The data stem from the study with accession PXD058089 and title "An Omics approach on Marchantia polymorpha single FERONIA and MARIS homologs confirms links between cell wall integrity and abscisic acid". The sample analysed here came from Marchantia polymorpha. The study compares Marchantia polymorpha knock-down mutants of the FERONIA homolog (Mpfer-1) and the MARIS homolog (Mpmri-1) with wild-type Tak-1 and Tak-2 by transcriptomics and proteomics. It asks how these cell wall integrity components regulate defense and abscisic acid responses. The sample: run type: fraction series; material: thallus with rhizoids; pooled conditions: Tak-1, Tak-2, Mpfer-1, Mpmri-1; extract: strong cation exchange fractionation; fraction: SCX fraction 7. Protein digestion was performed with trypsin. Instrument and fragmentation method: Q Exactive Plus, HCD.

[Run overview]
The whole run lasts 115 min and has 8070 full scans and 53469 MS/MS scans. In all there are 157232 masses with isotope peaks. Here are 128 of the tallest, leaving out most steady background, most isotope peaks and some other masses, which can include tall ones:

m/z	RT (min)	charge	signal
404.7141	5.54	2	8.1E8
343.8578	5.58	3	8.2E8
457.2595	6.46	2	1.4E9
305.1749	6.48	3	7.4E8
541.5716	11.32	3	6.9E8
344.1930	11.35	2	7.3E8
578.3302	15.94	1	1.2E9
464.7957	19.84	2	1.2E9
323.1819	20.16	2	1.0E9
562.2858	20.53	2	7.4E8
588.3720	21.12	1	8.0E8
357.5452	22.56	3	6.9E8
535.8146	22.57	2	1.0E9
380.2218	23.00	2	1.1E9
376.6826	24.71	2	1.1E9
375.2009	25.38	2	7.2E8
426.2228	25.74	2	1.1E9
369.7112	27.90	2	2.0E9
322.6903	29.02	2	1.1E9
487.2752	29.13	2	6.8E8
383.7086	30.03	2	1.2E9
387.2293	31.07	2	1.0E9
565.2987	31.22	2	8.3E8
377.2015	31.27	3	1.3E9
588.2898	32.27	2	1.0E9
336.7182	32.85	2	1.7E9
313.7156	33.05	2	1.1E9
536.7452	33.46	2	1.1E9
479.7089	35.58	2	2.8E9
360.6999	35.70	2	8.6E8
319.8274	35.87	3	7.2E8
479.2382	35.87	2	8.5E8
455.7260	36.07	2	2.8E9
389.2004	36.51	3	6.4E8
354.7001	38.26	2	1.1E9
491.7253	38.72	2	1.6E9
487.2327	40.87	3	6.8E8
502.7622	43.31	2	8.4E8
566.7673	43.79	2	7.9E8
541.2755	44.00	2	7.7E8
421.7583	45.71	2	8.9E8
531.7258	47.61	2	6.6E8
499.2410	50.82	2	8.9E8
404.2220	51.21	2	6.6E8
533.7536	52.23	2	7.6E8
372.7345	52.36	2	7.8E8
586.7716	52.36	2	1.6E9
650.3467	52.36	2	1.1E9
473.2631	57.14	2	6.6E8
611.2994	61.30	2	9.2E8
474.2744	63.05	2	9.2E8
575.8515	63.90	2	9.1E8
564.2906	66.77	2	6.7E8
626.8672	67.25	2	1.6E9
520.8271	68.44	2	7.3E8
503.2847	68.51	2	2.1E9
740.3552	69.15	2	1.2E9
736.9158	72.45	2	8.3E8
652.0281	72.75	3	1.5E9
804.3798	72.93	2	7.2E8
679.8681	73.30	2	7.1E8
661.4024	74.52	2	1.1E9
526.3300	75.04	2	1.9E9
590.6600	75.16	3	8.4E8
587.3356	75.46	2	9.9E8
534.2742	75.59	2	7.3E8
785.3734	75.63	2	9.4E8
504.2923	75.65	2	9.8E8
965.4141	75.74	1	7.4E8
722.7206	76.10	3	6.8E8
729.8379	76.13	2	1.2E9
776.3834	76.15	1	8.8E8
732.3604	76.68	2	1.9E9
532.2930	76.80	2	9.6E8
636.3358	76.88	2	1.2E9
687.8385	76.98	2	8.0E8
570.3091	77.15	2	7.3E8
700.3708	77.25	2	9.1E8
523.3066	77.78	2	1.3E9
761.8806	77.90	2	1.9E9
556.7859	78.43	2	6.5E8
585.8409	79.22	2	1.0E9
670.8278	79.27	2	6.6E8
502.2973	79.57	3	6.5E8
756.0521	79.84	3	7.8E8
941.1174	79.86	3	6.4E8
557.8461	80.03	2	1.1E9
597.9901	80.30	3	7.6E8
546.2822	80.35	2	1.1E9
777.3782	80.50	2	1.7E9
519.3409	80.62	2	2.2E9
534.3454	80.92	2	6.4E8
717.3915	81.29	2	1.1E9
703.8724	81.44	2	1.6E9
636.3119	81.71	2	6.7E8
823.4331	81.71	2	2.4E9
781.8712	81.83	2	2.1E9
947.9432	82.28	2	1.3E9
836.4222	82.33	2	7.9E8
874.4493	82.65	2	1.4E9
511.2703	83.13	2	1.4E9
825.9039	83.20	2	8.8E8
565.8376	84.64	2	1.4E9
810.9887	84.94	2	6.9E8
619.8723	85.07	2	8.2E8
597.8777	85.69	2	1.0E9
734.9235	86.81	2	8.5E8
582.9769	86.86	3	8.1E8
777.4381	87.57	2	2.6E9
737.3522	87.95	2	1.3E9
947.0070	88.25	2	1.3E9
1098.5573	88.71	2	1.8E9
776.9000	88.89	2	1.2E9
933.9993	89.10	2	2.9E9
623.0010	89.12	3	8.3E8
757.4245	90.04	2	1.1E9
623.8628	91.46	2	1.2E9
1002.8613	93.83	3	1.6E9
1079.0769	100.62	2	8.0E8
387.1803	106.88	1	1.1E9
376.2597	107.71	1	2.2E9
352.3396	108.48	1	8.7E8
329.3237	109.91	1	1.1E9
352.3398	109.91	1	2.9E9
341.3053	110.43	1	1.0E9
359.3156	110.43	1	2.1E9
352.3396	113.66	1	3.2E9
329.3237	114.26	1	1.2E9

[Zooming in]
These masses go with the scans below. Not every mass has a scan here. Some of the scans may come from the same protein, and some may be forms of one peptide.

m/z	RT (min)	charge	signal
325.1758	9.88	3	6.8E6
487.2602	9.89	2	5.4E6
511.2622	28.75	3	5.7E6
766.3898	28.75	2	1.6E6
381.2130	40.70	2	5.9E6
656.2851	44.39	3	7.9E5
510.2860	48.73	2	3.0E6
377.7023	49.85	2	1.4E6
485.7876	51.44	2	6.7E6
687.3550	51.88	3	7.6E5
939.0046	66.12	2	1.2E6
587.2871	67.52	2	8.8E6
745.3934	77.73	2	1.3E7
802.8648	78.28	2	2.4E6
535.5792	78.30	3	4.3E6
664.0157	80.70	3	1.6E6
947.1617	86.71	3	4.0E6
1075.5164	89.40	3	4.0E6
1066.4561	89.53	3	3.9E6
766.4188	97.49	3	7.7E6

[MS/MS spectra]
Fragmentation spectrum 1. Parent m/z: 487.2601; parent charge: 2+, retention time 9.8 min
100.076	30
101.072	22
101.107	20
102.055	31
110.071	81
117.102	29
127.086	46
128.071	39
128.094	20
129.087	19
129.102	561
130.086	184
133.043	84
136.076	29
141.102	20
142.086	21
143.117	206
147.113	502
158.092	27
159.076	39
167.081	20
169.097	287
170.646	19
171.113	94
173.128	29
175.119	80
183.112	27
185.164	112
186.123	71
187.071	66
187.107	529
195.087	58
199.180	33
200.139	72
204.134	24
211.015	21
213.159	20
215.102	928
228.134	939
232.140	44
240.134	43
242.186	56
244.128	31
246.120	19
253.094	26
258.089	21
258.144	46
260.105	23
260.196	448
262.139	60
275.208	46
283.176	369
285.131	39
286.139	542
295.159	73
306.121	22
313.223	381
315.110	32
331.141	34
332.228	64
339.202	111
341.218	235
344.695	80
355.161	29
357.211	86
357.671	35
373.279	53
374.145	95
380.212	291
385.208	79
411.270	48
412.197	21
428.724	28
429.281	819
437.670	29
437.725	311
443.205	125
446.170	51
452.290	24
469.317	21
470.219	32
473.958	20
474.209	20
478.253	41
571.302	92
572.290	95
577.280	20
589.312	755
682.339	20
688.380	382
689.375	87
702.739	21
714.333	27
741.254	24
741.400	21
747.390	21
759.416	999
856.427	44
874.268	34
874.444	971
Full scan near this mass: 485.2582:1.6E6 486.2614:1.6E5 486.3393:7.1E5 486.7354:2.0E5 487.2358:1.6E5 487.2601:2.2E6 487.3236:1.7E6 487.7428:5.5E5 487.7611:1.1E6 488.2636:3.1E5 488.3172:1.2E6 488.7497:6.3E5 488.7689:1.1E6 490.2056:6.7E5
Candidate: VDAVC(cam)PGKK (confidence 99%)
From: DJ-1/PfpI domain-containing protein (AXG93_115s1600, A0A176W651)
Fragment annotation:
* 101.107 = imm K
* 129.102 = y_1-H2O
* 130.086 = y_1-NH3
* 133.043 = imm C(cam)
* 143.117 = internal-AV-CO
* 147.113 = y_1
* 159.076 = internal-DA-CO
* 171.113 = internal-AV
* 186.123 = internal-GK
* 187.071 = internal-DA
* 187.107 = a_2
* 215.102 = b_2
* 258.089 = internal-C(cam)P
* 258.144 = a_3
* 260.105 = internal-VC(cam)
* 275.208 = y_2
* 283.176 = internal-PGK
* 286.139 = b_3
* 295.159 = y_5^2+
* 315.110 = internal-C(cam)PG
* 331.141 = internal-AVC(cam)
* 332.228 = y_3
* 344.695 = y_6^2+
* 357.211 = a_4
* 380.212 = y_7^2+
* 385.208 = b_4
* 411.270 = y_4-H2O
* 428.724 = y_8-H2O^2+
* 429.281 = y_4
* 437.725 = y_8^2+
* 443.205 = internal-C(cam)PGK
* 446.170 = internal-DAVC(cam)
* 478.253 = precursor-H2O^2+
* 572.290 = y_5-NH3
* 589.312 = y_5
* 688.380 = y_6
* 759.416 = y_7
* 856.427 = y_8-H2O
* 874.444 = y_8

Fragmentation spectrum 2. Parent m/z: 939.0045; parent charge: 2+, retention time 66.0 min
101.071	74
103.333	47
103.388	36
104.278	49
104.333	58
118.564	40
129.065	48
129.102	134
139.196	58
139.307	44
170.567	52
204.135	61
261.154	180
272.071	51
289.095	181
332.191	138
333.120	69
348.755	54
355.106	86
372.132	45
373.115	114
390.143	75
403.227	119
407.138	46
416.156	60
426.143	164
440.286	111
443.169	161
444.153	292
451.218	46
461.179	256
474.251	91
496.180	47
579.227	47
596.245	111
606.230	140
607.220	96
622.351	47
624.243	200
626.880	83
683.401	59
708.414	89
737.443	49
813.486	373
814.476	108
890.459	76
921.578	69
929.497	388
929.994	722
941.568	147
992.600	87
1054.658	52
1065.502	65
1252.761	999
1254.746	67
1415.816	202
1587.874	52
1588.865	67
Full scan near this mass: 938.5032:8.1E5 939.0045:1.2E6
Candidate: QC(cam)TAYPTLKPTVLAAGGK picked at isotope +1 (confidence 99%)
From: DJ-1/PfpI domain-containing protein (AXG93_115s1600, A0A176W651)
Fragment annotation:
* 101.071 = a_1
* 129.065 = internal-AG
* 129.102 = y_1-H2O
* 204.135 = y_2
* 261.154 = y_3
* 272.071 = b_2-NH3
* 289.095 = b_2
* 332.191 = y_4
* 333.120 = internal-C(cam)TA
* 372.132 = b_3-H2O
* 373.115 = b_3-NH3
* 390.143 = b_3
* 403.227 = y_5
* 440.286 = internal-PTLK
* 443.169 = b_4-H2O
* 444.153 = b_4-NH3
* 461.179 = b_4
* 496.180 = internal-C(cam)TAY
* 596.245 = a_5
* 606.230 = b_5-H2O
* 607.220 = b_5-NH3
* 624.243 = b_5
* 626.880 = y_13^2+
* 708.414 = y_14^2+
* 813.486 = y_9
* 929.497 = precursor-H2O^2+
* 929.994 = precursor-NH3^2+
* 941.568 = y_10
* 1054.658 = y_11
* 1252.761 = y_13
* 1415.816 = y_14

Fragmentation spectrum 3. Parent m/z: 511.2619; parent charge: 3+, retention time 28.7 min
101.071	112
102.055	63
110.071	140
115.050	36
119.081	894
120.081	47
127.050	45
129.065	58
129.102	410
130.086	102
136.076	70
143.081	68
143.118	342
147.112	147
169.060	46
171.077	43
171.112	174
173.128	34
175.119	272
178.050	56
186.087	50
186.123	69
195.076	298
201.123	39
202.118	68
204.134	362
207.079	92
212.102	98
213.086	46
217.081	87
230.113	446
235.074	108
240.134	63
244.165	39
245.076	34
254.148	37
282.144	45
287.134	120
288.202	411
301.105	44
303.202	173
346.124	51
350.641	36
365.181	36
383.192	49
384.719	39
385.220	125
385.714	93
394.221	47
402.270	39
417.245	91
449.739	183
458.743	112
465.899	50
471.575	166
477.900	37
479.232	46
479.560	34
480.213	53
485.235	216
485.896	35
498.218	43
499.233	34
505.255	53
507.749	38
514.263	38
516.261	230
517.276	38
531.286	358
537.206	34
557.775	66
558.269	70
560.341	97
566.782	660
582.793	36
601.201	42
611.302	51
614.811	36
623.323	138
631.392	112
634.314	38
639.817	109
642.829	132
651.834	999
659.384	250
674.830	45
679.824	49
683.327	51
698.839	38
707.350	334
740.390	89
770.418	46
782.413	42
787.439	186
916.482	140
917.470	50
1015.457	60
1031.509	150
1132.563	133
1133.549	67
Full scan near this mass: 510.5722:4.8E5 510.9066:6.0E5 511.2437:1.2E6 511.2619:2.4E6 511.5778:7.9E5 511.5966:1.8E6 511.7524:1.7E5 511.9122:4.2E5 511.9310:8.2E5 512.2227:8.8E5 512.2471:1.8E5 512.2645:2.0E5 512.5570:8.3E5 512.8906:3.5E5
Candidate: TQGLTDEQKNEIR (confidence 99%)
From: Caltractin (AXG93_4461s1610, A0A176WPY9)
Fragment annotation:
* 101.071 = imm Q
* 102.055 = imm E
* 143.118 = internal-GL-CO
* 171.112 = internal-GL
* 175.119 = y_1
* 186.087 = internal-QG
* 202.118 = a_2
* 212.102 = b_2-H2O
* 213.086 = b_2-NH3
* 217.081 = internal-TD
* 230.113 = b_2
* 245.076 = internal-DE
* 287.134 = b_3
* 288.202 = y_2
* 346.124 = internal-TDE
* 383.192 = b_4-NH3
* 385.220 = y_6-H2O^2+
* 385.714 = y_6-NH3^2+
* 394.221 = y_6^2+
* 417.245 = y_3
* 449.739 = y_7-H2O^2+
* 458.743 = y_7^2+
* 505.255 = precursor-H2O^3+
* 507.749 = y_8-NH3^2+
* 514.263 = y_4-NH3
* 516.261 = y_8^2+
* 531.286 = y_4
* 557.775 = y_9-H2O^2+
* 558.269 = b_10^2+
* 566.782 = y_9^2+
* 614.811 = y_10-NH3^2+
* 623.323 = y_10^2+
* 642.829 = y_11-H2O^2+
* 651.834 = y_11^2+
* 659.384 = y_5
* 707.350 = y_12-NH3^2+
* 770.418 = y_6-NH3
* 787.439 = y_6
* 916.482 = y_7
* 1031.509 = y_8
* 1132.563 = y_9

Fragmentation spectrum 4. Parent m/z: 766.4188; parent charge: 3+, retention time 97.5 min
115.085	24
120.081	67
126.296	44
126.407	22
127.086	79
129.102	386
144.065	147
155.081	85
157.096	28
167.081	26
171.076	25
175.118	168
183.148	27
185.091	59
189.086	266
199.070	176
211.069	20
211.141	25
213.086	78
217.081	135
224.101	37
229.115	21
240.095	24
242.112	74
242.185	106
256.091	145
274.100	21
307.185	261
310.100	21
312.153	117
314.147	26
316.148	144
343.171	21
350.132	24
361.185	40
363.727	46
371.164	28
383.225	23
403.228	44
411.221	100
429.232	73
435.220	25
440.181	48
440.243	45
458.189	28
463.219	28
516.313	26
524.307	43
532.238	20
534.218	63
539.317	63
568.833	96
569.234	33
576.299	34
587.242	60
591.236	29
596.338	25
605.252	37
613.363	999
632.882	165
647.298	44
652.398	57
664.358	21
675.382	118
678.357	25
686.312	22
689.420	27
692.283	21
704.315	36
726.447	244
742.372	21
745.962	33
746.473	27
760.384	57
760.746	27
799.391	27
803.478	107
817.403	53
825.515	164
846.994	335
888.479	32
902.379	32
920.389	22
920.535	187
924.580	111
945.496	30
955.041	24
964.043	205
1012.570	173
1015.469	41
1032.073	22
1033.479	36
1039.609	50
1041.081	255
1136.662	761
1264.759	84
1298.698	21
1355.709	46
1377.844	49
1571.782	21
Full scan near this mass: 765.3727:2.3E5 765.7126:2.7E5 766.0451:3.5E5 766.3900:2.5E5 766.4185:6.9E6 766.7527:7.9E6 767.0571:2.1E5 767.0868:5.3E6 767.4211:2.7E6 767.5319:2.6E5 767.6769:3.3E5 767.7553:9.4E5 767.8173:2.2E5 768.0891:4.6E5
Candidate: DTGPSFSDILKPDVVIPLLDR (confidence 99%)
From: Uncharacterized protein (Mp_4g11400, A0AAF6B8S9)
Fragment annotation:
* 120.081 = imm F
* 127.086 = internal-GP-CO
* 155.081 = internal-GP
* 157.096 = internal-PS-CO
* 167.081 = internal-PS-H2O
* 175.118 = y_1
* 183.148 = internal-IP-CO
* 185.091 = internal-PS
* 189.086 = a_2
* 199.070 = b_2-H2O
* 211.141 = internal-IP
* 213.086 = internal-PD
* 217.081 = b_2
* 224.101 = internal-GPS-H2O
* 229.115 = internal-DI
* 242.112 = internal-GPS
* 242.185 = internal-LK
* 256.091 = b_3-H2O
* 274.100 = b_3
* 307.185 = y_5^2+
* 312.153 = internal-PDV
* 316.148 = internal-SDI
* 350.132 = internal-FSD
* 363.727 = y_6^2+
* 403.228 = y_3
* 411.221 = internal-PDVV
* 429.232 = internal-SDIL
* 458.189 = b_5
* 463.219 = internal-FSDI
* 516.313 = y_4
* 524.307 = internal-PDVVI
* 534.218 = internal-PSFSD
* 568.833 = y_10^2+
* 587.242 = b_6-H2O
* 596.338 = y_5-NH3
* 605.252 = b_6
* 613.363 = y_5
* 632.882 = y_11^2+
* 647.298 = internal-PSFSDI
* 675.382 = y_18^3+
* 689.420 = y_12^2+
* 692.283 = b_7
* 726.447 = y_6
* 745.962 = y_13^2+
* 760.746 = precursor-NH3^3+
* 803.478 = y_14^2+
* 825.515 = y_7
* 846.994 = y_15^2+
* 902.379 = b_9-H2O
* 920.389 = b_9
* 920.535 = y_16^2+
* 924.580 = y_8
* 955.041 = y_17-H2O^2+
* 964.043 = y_17^2+
* 1012.570 = y_18^2+
* 1015.469 = b_10-H2O
* 1032.073 = y_19-H2O^2+
* 1033.479 = b_10
* 1039.609 = y_9
* 1041.081 = y_19^2+
* 1136.662 = y_10
* 1264.759 = y_11
* 1377.844 = y_12
* 1571.782 = b_15

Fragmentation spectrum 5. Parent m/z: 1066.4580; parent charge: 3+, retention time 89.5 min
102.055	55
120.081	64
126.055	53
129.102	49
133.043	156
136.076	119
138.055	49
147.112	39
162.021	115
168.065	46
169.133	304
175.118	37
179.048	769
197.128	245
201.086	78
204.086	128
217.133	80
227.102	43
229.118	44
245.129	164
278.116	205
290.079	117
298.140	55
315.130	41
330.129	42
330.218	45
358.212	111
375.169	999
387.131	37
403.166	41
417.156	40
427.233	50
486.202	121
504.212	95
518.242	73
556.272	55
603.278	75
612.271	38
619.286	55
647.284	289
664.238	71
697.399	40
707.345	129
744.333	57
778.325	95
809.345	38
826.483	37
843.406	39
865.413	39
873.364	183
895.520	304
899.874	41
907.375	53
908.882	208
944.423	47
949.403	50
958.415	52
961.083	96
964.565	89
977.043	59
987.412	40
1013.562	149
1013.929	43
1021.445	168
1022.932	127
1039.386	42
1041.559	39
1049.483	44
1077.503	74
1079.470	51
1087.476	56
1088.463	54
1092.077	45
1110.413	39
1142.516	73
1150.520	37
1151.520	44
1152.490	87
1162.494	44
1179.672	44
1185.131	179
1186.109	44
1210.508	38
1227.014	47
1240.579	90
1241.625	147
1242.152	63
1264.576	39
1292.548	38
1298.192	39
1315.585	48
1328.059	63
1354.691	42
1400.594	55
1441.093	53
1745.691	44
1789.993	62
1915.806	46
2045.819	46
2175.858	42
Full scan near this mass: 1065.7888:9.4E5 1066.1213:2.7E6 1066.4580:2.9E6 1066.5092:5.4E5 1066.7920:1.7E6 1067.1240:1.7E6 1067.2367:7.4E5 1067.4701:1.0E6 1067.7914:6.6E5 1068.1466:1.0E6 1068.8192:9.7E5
Candidate: TGYTQRPC(cam)LYC(cam)SEEAVEMPFIC(cam)EPVC(cam) picked at isotope +1 (confidence 99%)
From: Peptidase C14 caspase domain-containing protein (AXG93_237s1000, A0A176VKF0)
Fragment annotation:
* 102.055 = imm E
* 120.081 = imm F
* 133.043 = imm C(cam)
* 136.076 = imm Y
* 169.133 = internal-PV-CO
* 179.048 = y_1
* 197.128 = internal-PV
* 201.086 = internal-EA
* 217.133 = internal-PF-CO
* 227.102 = internal-EP
* 229.118 = internal-VE
* 245.129 = internal-PF
* 278.116 = y_2
* 290.079 = internal-C(cam)E
* 330.129 = internal-EEA
* 358.212 = internal-PFI
* 375.169 = y_3
* 387.131 = internal-C(cam)EP
* 403.166 = internal-IC(cam)E
* 486.202 = y_4-H2O
* 504.212 = y_4
* 518.242 = internal-PFIC(cam)
* 612.271 = b_10-NH3^2+
* 647.284 = internal-PFIC(cam)E
* 664.238 = y_5
* 707.345 = b_6
* 744.333 = b_12^2+
* 873.364 = b_14^2+
* 899.874 = b_15-H2O^2+
* 908.882 = b_15^2+
* 949.403 = b_16-H2O^2+
* 958.415 = b_16^2+
* 1013.929 = b_17-H2O^2+
* 1021.445 = y_8
* 1022.932 = b_17^2+
* 1077.503 = b_9
* 1079.470 = b_18-H2O^2+
* 1088.463 = b_18^2+
* 1152.490 = y_9
* 1210.508 = b_20^2+
* 1240.579 = b_10
* 1400.594 = b_11
* 1745.691 = b_14
* 1915.806 = b_16

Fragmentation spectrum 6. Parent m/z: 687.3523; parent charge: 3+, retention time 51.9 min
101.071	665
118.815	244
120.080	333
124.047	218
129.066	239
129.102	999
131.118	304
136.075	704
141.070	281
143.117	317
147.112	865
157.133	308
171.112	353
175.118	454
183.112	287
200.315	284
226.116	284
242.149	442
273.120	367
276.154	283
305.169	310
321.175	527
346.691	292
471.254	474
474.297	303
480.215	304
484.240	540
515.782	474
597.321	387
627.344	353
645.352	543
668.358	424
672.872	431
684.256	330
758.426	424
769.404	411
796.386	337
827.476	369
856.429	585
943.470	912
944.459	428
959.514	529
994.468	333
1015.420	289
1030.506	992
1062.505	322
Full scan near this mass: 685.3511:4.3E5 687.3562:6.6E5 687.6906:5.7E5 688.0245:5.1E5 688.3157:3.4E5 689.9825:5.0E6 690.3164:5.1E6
Candidate: KSVQTTISNASSSTALYSSK (confidence 99%)
From: ACT domain-containing protein (AXG93_2782s1080, A0A176WRQ7)
Fragment annotation:
* 101.071 = imm Q
* 129.102 = y_1-H2O
* 136.075 = imm Y
* 147.112 = y_1
* 273.120 = internal-SNA
* 321.175 = y_3
* 471.254 = b_9-H2O^2+
* 484.240 = y_4
* 515.782 = b_10^2+
* 597.321 = y_5
* 627.344 = b_6-H2O
* 645.352 = b_6
* 668.358 = y_6
* 769.404 = y_7
* 856.429 = y_8
* 943.470 = y_9
* 959.514 = b_9
* 1030.506 = y_10

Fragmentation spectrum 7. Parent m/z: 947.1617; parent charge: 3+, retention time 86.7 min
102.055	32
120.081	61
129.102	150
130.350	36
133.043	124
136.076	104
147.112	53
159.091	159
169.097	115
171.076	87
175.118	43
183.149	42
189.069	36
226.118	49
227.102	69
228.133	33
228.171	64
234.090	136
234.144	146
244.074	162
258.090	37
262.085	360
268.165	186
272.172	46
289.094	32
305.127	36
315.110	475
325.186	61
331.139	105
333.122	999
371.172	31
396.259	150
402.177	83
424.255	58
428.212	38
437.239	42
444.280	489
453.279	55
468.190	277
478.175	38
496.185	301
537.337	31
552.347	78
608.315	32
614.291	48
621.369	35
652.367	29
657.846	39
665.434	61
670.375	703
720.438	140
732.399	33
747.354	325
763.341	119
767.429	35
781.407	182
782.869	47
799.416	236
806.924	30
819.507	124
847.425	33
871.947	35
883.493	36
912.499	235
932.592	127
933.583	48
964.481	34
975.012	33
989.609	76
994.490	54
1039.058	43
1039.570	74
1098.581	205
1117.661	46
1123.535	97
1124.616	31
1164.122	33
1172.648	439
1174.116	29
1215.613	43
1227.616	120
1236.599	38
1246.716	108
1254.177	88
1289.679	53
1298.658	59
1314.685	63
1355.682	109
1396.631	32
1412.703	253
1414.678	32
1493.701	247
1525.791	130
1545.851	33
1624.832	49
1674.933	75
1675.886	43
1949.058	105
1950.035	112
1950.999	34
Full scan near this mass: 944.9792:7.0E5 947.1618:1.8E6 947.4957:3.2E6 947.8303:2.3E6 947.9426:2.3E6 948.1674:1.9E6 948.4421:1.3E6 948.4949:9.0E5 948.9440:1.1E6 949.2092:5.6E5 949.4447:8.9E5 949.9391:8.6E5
Candidate: C(cam)TAYPAVKPQVVLGGAEWLEPEPISK (confidence 99%)
From: DJ-1/PfpI domain-containing protein (AXG93_115s1600, A0A176W651)
Fragment annotation:
* 102.055 = imm E
* 129.102 = y_1-H2O
* 133.043 = a_1
* 136.076 = imm Y
* 147.112 = y_1
* 159.091 = imm W
* 169.097 = internal-PA
* 226.118 = internal-PQ
* 227.102 = internal-EP
* 228.133 = internal-QV
* 228.171 = internal-VK
* 234.090 = a_2
* 234.144 = y_2
* 244.074 = b_2-H2O
* 262.085 = b_2
* 268.165 = internal-PAV
* 305.127 = a_3
* 315.110 = b_3-H2O
* 325.186 = internal-PQV
* 333.122 = b_3
* 396.259 = internal-PAVK
* 424.255 = internal-PQVV
* 437.239 = internal-PEPI
* 444.280 = y_4
* 453.279 = internal-VKPQ
* 468.190 = a_4
* 478.175 = b_4-H2O
* 496.185 = b_4
* 537.337 = internal-PQVVL
* 608.315 = b_11^2+
* 621.369 = internal-PAVKPQ
* 652.367 = y_6-H2O
* 657.846 = b_12^2+
* 670.375 = y_6
* 763.341 = b_7
* 781.407 = y_7-H2O
* 799.416 = y_7
* 806.924 = b_16^2+
* 912.499 = y_8
* 964.481 = b_18^2+
* 975.012 = y_18^2+
* 1039.058 = y_19^2+
* 1098.581 = y_9
* 1164.122 = y_22-NH3^2+
* 1172.648 = y_22^2+
* 1215.613 = b_11
* 1227.616 = y_10
* 1254.177 = y_23^2+
* 1298.658 = y_11
* 1314.685 = b_12
* 1355.682 = y_12
* 1412.703 = y_13
* 1525.791 = y_14
Further peaks fit a co-eluting peptide: SGWAPC(cam)IEFDTQGAVTR/2 at m/z 947.94, with y_1 175.118, b_3 331.139, b_4 402.177, y_7 732.399, y_8 847.425, y_9 994.490, y_10 1123.535, y_13 1493.701

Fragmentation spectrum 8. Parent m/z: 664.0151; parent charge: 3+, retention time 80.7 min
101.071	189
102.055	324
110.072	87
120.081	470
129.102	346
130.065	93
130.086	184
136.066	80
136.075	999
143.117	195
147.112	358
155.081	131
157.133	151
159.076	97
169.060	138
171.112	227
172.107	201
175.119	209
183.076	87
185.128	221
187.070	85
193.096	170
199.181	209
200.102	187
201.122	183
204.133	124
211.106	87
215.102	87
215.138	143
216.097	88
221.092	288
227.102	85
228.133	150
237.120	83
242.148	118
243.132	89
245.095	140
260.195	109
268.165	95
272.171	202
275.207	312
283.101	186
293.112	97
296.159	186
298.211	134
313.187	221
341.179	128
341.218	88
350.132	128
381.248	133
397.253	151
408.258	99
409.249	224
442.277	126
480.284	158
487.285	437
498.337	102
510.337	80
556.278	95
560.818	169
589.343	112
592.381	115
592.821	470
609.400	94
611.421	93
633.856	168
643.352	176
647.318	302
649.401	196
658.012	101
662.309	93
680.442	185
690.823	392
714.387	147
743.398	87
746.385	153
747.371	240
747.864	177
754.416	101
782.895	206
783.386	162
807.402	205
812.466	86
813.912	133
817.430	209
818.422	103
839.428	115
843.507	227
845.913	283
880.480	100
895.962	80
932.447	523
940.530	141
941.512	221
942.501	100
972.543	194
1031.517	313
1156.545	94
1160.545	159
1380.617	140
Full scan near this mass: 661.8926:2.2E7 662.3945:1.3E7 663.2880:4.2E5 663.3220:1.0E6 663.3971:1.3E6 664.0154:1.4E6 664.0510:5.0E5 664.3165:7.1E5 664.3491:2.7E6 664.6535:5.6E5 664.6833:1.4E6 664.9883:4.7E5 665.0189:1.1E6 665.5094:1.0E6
Candidate: QALLALGYEVDAVC(cam)PDKK (confidence 99%)
From: DJ-1/PfpI domain-containing protein (AXG93_115s1600, A0A176W651)
Fragment annotation:
* 101.071 = a_1
* 102.055 = imm E
* 129.102 = y_1-H2O
* 130.086 = y_1-NH3
* 136.075 = imm Y
* 143.117 = internal-LG-CO
* 147.112 = y_1
* 157.133 = internal-AL-CO
* 159.076 = internal-DA-CO
* 171.112 = internal-LG
* 172.107 = a_2
* 183.076 = b_2-NH3
* 185.128 = internal-AL
* 187.070 = internal-DA
* 193.096 = internal-GY-CO
* 200.102 = b_2
* 215.102 = internal-VD
* 221.092 = internal-GY
* 242.148 = internal-ALG
* 275.207 = y_2
* 293.112 = internal-YE
* 296.159 = b_3-NH3
* 298.211 = internal-ALL
* 313.187 = b_3
* 341.179 = internal-PDK
* 350.132 = internal-GYE
* 408.258 = b_4-H2O
* 409.249 = b_4-NH3
* 480.284 = b_5-NH3
* 487.285 = y_4
* 592.381 = b_6-H2O
* 647.318 = y_5
* 649.401 = b_7-H2O
* 658.012 = precursor-H2O^3+
* 662.309 = y_11^2+
* 690.823 = y_12^2+
* 746.385 = y_6
* 747.371 = y_13^2+
* 782.895 = y_14^2+
* 812.466 = b_8-H2O
* 817.430 = y_7
* 839.428 = y_15^2+
* 895.962 = y_16^2+
* 932.447 = y_8
* 941.512 = b_9-H2O
* 942.501 = b_9-NH3
* 1031.517 = y_9
* 1160.545 = y_10

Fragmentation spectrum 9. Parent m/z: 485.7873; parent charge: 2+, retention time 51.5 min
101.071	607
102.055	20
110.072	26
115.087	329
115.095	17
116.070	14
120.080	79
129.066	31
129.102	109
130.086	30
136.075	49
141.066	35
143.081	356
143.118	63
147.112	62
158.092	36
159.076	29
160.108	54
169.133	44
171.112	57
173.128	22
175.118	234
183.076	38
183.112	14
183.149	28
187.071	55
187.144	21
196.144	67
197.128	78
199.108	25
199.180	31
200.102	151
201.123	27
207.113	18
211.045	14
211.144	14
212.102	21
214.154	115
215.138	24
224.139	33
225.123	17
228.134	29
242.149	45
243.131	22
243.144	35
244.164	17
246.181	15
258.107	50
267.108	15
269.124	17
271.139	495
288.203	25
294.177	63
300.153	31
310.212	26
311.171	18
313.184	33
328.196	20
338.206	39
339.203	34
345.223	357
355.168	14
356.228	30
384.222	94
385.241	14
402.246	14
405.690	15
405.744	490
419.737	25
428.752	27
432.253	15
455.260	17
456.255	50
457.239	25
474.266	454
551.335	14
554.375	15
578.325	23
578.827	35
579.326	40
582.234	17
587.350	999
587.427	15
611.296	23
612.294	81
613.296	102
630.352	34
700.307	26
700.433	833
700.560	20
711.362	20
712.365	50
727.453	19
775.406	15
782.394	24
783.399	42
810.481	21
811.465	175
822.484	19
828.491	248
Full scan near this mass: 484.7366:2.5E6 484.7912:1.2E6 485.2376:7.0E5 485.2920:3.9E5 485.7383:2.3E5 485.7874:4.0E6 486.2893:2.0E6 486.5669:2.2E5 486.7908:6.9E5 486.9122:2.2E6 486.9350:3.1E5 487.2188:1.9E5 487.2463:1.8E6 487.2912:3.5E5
Candidate: AAQIIEGIR (confidence 99%)
From: Caltractin (AXG93_4461s1610, A0A176WPY9)
Fragment annotation:
* 101.071 = imm Q
* 102.055 = imm E
* 115.087 = a_2
* 143.081 = b_2
* 143.118 = internal-GI-CO
* 158.092 = y_1-NH3
* 159.076 = internal-EG-CO
* 171.112 = internal-GI
* 175.118 = y_1
* 187.071 = internal-EG
* 200.102 = internal-AQ
* 214.154 = internal-QI-CO
* 215.138 = internal-IE-CO
* 225.123 = internal-IE-H2O
* 242.149 = internal-QI
* 243.131 = internal-IE
* 243.144 = a_3
* 271.139 = b_3
* 288.203 = y_2
* 294.177 = y_5^2+
* 300.153 = internal-IEG
* 313.184 = internal-AQI
* 328.196 = y_3-NH3
* 345.223 = y_3
* 356.228 = a_4
* 384.222 = b_4
* 405.744 = y_7-H2O^2+
* 456.255 = y_4-H2O
* 457.239 = y_4-NH3
* 474.266 = y_4
* 587.350 = y_5
* 700.433 = y_6
* 810.481 = y_7-H2O
* 811.465 = y_7-NH3
* 828.491 = y_7

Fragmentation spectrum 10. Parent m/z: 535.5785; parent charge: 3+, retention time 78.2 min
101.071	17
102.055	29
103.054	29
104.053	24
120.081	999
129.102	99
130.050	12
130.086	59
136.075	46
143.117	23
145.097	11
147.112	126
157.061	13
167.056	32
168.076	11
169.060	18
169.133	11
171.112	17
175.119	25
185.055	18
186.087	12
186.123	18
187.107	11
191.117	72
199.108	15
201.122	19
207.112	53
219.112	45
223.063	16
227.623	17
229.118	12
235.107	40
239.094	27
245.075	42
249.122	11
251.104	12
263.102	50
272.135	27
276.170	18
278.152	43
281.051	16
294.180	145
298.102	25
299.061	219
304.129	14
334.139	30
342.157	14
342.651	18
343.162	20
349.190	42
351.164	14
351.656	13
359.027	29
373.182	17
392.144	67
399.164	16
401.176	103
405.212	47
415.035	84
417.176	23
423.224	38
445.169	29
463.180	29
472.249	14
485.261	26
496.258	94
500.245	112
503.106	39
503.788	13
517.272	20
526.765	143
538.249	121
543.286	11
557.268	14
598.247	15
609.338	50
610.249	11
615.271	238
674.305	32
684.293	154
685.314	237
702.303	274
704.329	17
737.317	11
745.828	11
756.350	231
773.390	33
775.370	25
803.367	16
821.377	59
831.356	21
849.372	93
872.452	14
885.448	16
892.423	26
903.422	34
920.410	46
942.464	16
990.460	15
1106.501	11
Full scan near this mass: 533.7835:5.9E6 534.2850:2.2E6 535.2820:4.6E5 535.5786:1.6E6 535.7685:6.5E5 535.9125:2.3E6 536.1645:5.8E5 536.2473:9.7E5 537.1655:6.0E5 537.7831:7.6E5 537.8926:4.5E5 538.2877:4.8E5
Candidate: RDEVDSFAFDEFK (confidence 99%)
From: Caltractin (AXG93_4461s1610, A0A176WPY9)
Fragment annotation:
* 102.055 = imm E
* 120.081 = imm F
* 129.102 = y_1-H2O
* 130.086 = y_1-NH3
* 147.112 = y_1
* 191.117 = internal-FA-CO
* 201.122 = internal-EV-CO
* 207.112 = internal-SF-CO
* 219.112 = internal-FA
* 229.118 = internal-EV
* 235.107 = internal-SF
* 245.075 = internal-DE
* 263.102 = internal-FD
* 272.135 = b_2
* 276.170 = y_2-H2O
* 294.180 = y_2
* 334.139 = internal-AFD
* 342.651 = b_6-H2O^2+
* 343.162 = y_5^2+
* 351.656 = b_6^2+
* 373.182 = a_3
* 392.144 = internal-FDE
* 401.176 = b_3
* 405.212 = y_3-H2O
* 423.224 = y_3
* 463.180 = internal-AFDE
* 472.249 = a_4
* 500.245 = b_4
* 538.249 = y_4
* 598.247 = b_5-NH3
* 615.271 = b_5
* 674.305 = a_6
* 684.293 = b_6-H2O
* 685.314 = y_5
* 702.303 = b_6
* 756.350 = y_6
* 821.377 = a_7
* 831.356 = b_7-H2O
* 849.372 = b_7
* 903.422 = y_7
* 920.410 = b_8
* 990.460 = y_8

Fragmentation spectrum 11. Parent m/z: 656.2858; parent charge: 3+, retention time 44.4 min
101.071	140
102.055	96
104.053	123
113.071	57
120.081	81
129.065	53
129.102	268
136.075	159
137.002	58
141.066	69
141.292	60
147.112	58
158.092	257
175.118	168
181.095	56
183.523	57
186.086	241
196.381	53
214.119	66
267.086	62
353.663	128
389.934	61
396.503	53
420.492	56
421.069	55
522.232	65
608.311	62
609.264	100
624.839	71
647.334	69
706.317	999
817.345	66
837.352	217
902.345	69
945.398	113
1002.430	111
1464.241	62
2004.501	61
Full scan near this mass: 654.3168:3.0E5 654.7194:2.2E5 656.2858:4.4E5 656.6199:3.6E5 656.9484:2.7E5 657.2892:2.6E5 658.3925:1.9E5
Candidate: NAGIKDNC(cam)EQMPSMSER (confidence 90%)
From: Caltractin (AXG93_4461s1610, A0A176WPY9)
Fragment annotation:
* 101.071 = imm Q
* 102.055 = imm E
* 104.053 = imm M
* 129.065 = internal-AG
* 158.092 = a_2
* 175.118 = y_1
* 186.086 = b_2
* 353.663 = y_6^2+
* 522.232 = y_4
* 609.264 = y_5
* 706.317 = y_6
* 837.352 = y_7
* 1002.430 = b_9

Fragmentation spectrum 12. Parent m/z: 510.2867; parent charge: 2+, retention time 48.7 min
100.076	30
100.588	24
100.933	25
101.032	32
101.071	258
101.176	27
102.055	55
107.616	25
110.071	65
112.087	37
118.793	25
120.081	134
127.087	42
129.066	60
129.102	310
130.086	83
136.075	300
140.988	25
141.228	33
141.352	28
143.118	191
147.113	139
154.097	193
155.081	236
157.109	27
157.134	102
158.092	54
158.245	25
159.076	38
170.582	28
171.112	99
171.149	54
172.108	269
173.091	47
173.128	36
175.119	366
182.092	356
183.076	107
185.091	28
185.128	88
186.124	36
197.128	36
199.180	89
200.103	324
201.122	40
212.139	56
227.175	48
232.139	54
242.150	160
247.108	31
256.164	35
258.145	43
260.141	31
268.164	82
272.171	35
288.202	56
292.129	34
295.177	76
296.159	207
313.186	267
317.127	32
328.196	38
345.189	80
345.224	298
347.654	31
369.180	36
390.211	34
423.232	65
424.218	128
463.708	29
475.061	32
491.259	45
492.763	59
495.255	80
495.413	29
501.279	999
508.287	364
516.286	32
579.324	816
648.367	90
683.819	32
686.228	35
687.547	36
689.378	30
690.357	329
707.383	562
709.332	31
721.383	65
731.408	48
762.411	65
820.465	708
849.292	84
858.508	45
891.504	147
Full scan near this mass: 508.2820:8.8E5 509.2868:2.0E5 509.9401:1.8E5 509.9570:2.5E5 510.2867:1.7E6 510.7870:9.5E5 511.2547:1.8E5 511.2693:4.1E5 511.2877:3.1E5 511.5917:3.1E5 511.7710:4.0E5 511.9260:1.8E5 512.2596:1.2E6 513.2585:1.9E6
Candidate: QALQAYGIR (confidence 99%)
From: DJ-1/PfpI domain-containing protein (AXG93_115s1600, A0A176W651)
Fragment annotation:
* 101.071 = a_1
* 112.087 = imm R-NH3
* 136.075 = imm Y
* 143.118 = internal-GI-CO
* 157.109 = y_1-H2O
* 157.134 = internal-AL-CO
* 158.092 = y_1-NH3
* 171.112 = internal-GI
* 172.108 = a_2
* 175.119 = y_1
* 182.092 = b_2-H2O
* 183.076 = b_2-NH3
* 185.128 = internal-AL
* 200.103 = b_2
* 242.150 = internal-LQ
* 288.202 = y_2
* 292.129 = internal-AYG
* 295.177 = b_3-H2O
* 296.159 = b_3-NH3
* 313.186 = b_3
* 328.196 = y_3-NH3
* 345.224 = y_3
* 423.232 = b_4-H2O
* 424.218 = b_4-NH3
* 491.259 = y_4-NH3
* 495.255 = b_5-NH3
* 501.279 = precursor-H2O^2+
* 508.287 = y_4
* 579.324 = y_5
* 690.357 = y_6-NH3
* 707.383 = y_6
* 820.465 = y_7
* 891.504 = y_8

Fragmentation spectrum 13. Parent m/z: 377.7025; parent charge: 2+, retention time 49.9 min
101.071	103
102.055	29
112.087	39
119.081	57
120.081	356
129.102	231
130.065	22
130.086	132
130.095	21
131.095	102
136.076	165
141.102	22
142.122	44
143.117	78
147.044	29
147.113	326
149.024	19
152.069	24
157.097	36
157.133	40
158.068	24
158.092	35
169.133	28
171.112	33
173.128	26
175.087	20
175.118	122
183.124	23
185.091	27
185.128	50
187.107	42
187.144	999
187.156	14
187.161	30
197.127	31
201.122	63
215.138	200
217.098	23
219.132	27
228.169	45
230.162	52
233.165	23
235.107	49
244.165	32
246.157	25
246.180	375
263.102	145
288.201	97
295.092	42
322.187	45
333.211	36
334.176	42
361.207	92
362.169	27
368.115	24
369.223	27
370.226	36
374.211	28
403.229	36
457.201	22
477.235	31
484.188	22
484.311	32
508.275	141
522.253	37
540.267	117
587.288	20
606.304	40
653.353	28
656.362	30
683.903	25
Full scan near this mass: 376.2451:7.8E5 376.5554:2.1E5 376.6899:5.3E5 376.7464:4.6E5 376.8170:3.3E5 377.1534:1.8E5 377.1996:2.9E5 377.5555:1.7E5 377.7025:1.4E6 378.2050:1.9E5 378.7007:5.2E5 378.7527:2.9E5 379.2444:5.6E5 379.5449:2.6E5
Candidate: no peptide assigned

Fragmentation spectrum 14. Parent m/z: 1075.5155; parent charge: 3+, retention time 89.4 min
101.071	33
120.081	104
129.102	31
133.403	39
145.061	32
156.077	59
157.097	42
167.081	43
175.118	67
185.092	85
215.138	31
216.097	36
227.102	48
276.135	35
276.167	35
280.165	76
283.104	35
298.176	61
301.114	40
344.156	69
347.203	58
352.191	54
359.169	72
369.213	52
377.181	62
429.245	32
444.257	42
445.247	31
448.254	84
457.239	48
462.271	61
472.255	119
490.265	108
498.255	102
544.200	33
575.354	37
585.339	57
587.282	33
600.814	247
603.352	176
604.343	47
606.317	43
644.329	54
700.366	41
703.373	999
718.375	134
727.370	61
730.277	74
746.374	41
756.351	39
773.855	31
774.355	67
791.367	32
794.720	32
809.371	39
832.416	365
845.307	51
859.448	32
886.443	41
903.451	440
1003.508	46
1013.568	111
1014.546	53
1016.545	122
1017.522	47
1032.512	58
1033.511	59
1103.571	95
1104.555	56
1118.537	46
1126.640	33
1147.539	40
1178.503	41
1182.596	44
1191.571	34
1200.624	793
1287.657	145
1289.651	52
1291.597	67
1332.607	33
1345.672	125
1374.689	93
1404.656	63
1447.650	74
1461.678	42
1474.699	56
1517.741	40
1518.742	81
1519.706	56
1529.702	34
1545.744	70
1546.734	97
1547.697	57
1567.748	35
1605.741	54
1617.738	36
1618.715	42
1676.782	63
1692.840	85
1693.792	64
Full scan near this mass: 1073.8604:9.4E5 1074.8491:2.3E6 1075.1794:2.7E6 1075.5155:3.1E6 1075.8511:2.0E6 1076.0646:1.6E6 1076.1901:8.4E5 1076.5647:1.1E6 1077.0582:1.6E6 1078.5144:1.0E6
Candidate: AGFTLLDWQDGQDVASGSSSPSLAEPSATATR picked at isotope +2 (confidence 99%)
From: Caltractin (AXG93_4461s1610, A0A176WPY9)
Fragment annotation:
* 101.071 = a_2
* 120.081 = imm F
* 145.061 = internal-SG
* 157.097 = internal-SP-CO
* 167.081 = internal-SP-H2O
* 175.118 = y_1
* 185.092 = internal-SP
* 215.138 = internal-TL
* 216.097 = internal-ASG
* 227.102 = internal-EP
* 276.135 = b_3
* 276.167 = y_2
* 280.165 = internal-PSL-H2O
* 298.176 = internal-PSL
* 301.114 = internal-QDG
* 347.203 = y_3
* 352.191 = y_7^2+
* 359.169 = b_4-H2O
* 369.213 = internal-PSLA
* 377.181 = b_4
* 448.254 = y_4
* 462.271 = a_5
* 472.255 = b_5-H2O
* 490.265 = b_5
* 498.255 = internal-PSLAE
* 575.354 = a_6
* 585.339 = b_6-H2O
* 600.814 = y_12^2+
* 603.352 = b_6
* 606.317 = y_6
* 644.329 = y_13^2+
* 700.366 = b_7-H2O
* 703.373 = y_7
* 718.375 = b_7
* 832.416 = y_8
* 886.443 = b_8-H2O
* 903.451 = y_9
* 1016.545 = y_10
* 1032.512 = b_9
* 1033.511 = b_9 isotope
* 1103.571 = y_11
* 1147.539 = b_10
* 1182.596 = y_12-H2O
* 1200.624 = y_12
* 1287.657 = y_13
* 1332.607 = b_12
* 1374.689 = y_14
* 1447.650 = b_13
* 1518.742 = y_16
* 1529.702 = b_14-NH3
* 1546.734 = b_14
* 1567.748 = y_31-NH3^2+
* 1617.738 = b_15

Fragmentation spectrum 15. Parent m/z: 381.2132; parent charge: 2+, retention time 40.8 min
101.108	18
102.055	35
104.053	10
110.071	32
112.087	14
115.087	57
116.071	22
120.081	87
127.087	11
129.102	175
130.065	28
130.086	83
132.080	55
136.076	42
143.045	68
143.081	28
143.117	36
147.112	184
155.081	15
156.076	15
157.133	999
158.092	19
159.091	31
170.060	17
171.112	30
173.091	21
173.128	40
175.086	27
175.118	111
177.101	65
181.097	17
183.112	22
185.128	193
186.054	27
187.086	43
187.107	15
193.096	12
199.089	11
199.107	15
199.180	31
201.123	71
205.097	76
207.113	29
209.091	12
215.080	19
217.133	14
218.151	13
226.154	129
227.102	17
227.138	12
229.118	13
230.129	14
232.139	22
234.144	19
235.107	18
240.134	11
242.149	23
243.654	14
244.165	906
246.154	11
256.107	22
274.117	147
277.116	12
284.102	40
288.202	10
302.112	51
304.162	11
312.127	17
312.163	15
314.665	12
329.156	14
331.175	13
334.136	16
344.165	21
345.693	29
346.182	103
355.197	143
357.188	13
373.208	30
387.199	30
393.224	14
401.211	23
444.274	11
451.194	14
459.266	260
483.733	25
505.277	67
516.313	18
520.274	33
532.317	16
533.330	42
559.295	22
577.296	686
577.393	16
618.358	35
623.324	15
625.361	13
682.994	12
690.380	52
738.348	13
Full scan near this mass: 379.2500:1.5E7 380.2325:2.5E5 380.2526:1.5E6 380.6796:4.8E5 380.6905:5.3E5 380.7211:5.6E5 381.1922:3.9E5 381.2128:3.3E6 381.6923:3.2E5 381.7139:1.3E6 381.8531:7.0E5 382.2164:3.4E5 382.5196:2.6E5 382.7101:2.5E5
Candidate: ALGFEPK (confidence 99%)
From: Caltractin (AXG93_4461s1610, A0A176WPY9)
Fragment annotation:
* 101.108 = imm K
* 102.055 = imm E
* 120.081 = imm F
* 129.102 = y_1-H2O
* 130.086 = y_1-NH3
* 143.117 = internal-LG-CO
* 147.112 = y_1
* 157.133 = a_2
* 171.112 = internal-LG
* 177.101 = internal-GF-CO
* 185.128 = b_2
* 199.107 = internal-EP-CO
* 205.097 = internal-GF
* 209.091 = internal-EP-H2O
* 226.154 = y_2-H2O
* 227.102 = internal-EP
* 227.138 = y_2-NH3
* 242.149 = b_3
* 244.165 = y_2
* 277.116 = internal-FE
* 334.136 = internal-GFE
* 345.693 = y_6^2+
* 355.197 = y_3-H2O
* 373.208 = y_3
* 520.274 = y_4
* 577.296 = y_5
* 690.380 = y_6

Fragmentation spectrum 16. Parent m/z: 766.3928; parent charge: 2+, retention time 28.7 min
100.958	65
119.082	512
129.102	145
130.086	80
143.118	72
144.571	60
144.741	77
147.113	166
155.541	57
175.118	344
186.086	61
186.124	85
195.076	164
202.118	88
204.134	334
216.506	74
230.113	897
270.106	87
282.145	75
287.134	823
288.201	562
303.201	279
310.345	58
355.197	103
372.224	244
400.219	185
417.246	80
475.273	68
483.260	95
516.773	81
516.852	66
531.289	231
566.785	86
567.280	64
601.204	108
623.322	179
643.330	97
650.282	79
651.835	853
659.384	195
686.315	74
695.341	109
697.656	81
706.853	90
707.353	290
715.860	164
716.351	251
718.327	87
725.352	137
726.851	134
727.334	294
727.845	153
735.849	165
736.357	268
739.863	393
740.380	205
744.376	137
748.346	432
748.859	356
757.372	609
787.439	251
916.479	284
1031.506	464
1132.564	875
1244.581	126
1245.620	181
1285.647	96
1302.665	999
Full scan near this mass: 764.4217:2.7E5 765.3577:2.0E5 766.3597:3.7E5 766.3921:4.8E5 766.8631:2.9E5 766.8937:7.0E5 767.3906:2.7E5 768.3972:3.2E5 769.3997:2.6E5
Same neutral mass as scan 3, at another charge and at about the same time. The peaks in common include that scan's y_5, y_6, y_7, y_8, y_9, y_9^2+, y_10^2+ and y_11^2+.
Candidate: TQGLTDEQKNEIR (confidence 99%)
From: Caltractin (AXG93_4461s1610, A0A176WPY9)
Fragment annotation:
* 175.118 = y_1
* 186.086 = internal-QG
* 202.118 = a_2
* 230.113 = b_2
* 270.106 = b_3-NH3
* 287.134 = b_3
* 288.201 = y_2
* 372.224 = a_4
* 400.219 = b_4
* 417.246 = y_3
* 483.260 = b_5-H2O
* 531.289 = y_4
* 566.785 = y_9^2+
* 623.322 = y_10^2+
* 643.330 = y_11-NH3^2+
* 651.835 = y_11^2+
* 659.384 = y_5
* 706.853 = y_12-H2O^2+
* 707.353 = y_12-NH3^2+
* 715.860 = y_12^2+
* 727.334 = b_7-H2O
* 757.372 = precursor-H2O^2+
* 787.439 = y_6
* 916.479 = y_7
* 1031.506 = y_8
* 1132.564 = y_9
* 1244.581 = b_11
* 1245.620 = y_10
* 1285.647 = y_11-NH3
* 1302.665 = y_11

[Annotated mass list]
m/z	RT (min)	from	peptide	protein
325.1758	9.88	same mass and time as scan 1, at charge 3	VDAVC(cam)PGKK	DJ-1/PfpI domain-containing protein (A0A176W651)
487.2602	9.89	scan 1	VDAVC(cam)PGKK	DJ-1/PfpI domain-containing protein (A0A176W651)
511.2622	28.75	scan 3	TQGLTDEQKNEIR	Caltractin (A0A176WPY9)
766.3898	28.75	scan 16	TQGLTDEQKNEIR	Caltractin (A0A176WPY9)
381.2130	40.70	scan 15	ALGFEPK	Caltractin (A0A176WPY9)
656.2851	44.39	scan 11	NAGIKDNC(cam)EQMPSMSER	Caltractin (A0A176WPY9)
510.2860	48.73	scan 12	QALQAYGIR	DJ-1/PfpI domain-containing protein (A0A176W651)
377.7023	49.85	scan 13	unknown	-
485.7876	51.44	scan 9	AAQIIEGIR	Caltractin (A0A176WPY9)
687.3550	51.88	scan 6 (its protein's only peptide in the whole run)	KSVQTTISNASSSTALYSSK	ACT domain-containing protein (A0A176WRQ7) (rests on one peptide)
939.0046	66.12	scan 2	QC(cam)TAYPTLKPTVLAAGGK picked at isotope +1	DJ-1/PfpI domain-containing protein (A0A176W651)
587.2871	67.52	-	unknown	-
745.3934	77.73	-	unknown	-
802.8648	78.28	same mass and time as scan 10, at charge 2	RDEVDSFAFDEFK	Caltractin (A0A176WPY9)
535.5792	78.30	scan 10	RDEVDSFAFDEFK	Caltractin (A0A176WPY9)
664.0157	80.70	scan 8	QALLALGYEVDAVC(cam)PDKK	DJ-1/PfpI domain-containing protein (A0A176W651)
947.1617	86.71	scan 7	C(cam)TAYPAVKPQVVLGGAEWLEPEPISK	DJ-1/PfpI domain-containing protein (A0A176W651)
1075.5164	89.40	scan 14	AGFTLLDWQDGQDVASGSSSPSLAEPSATATR picked at isotope +2	Caltractin (A0A176WPY9)
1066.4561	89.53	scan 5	TGYTQRPC(cam)LYC(cam)SEEAVEMPFIC(cam)EPVC(cam) picked at isotope +1	Peptidase C14 caspase domain-containing protein (A0A176VKF0)
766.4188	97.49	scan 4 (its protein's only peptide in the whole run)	DTGPSFSDILKPDVVIPLLDR	Uncharacterized protein (A0AAF6B8S9) (rests on one peptide)

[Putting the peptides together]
- Scans 1, 2, 7, 8 and 12: 5 peptides of DJ-1/PfpI domain-containing protein (AXG93_115s1600, A0A176W651). These scans cover residues 24-41, 135-152, 217-234 and 329-354 of its 387 residues.
- Scans 3, 9, 10, 11, 14, 15 and 16: 6 peptides of Caltractin (AXG93_4461s1610, A0A176WPY9). These scans cover residues 71-87, 109-140, 248-256, 273-285, 304-316 and 341-347 of its 454 residues.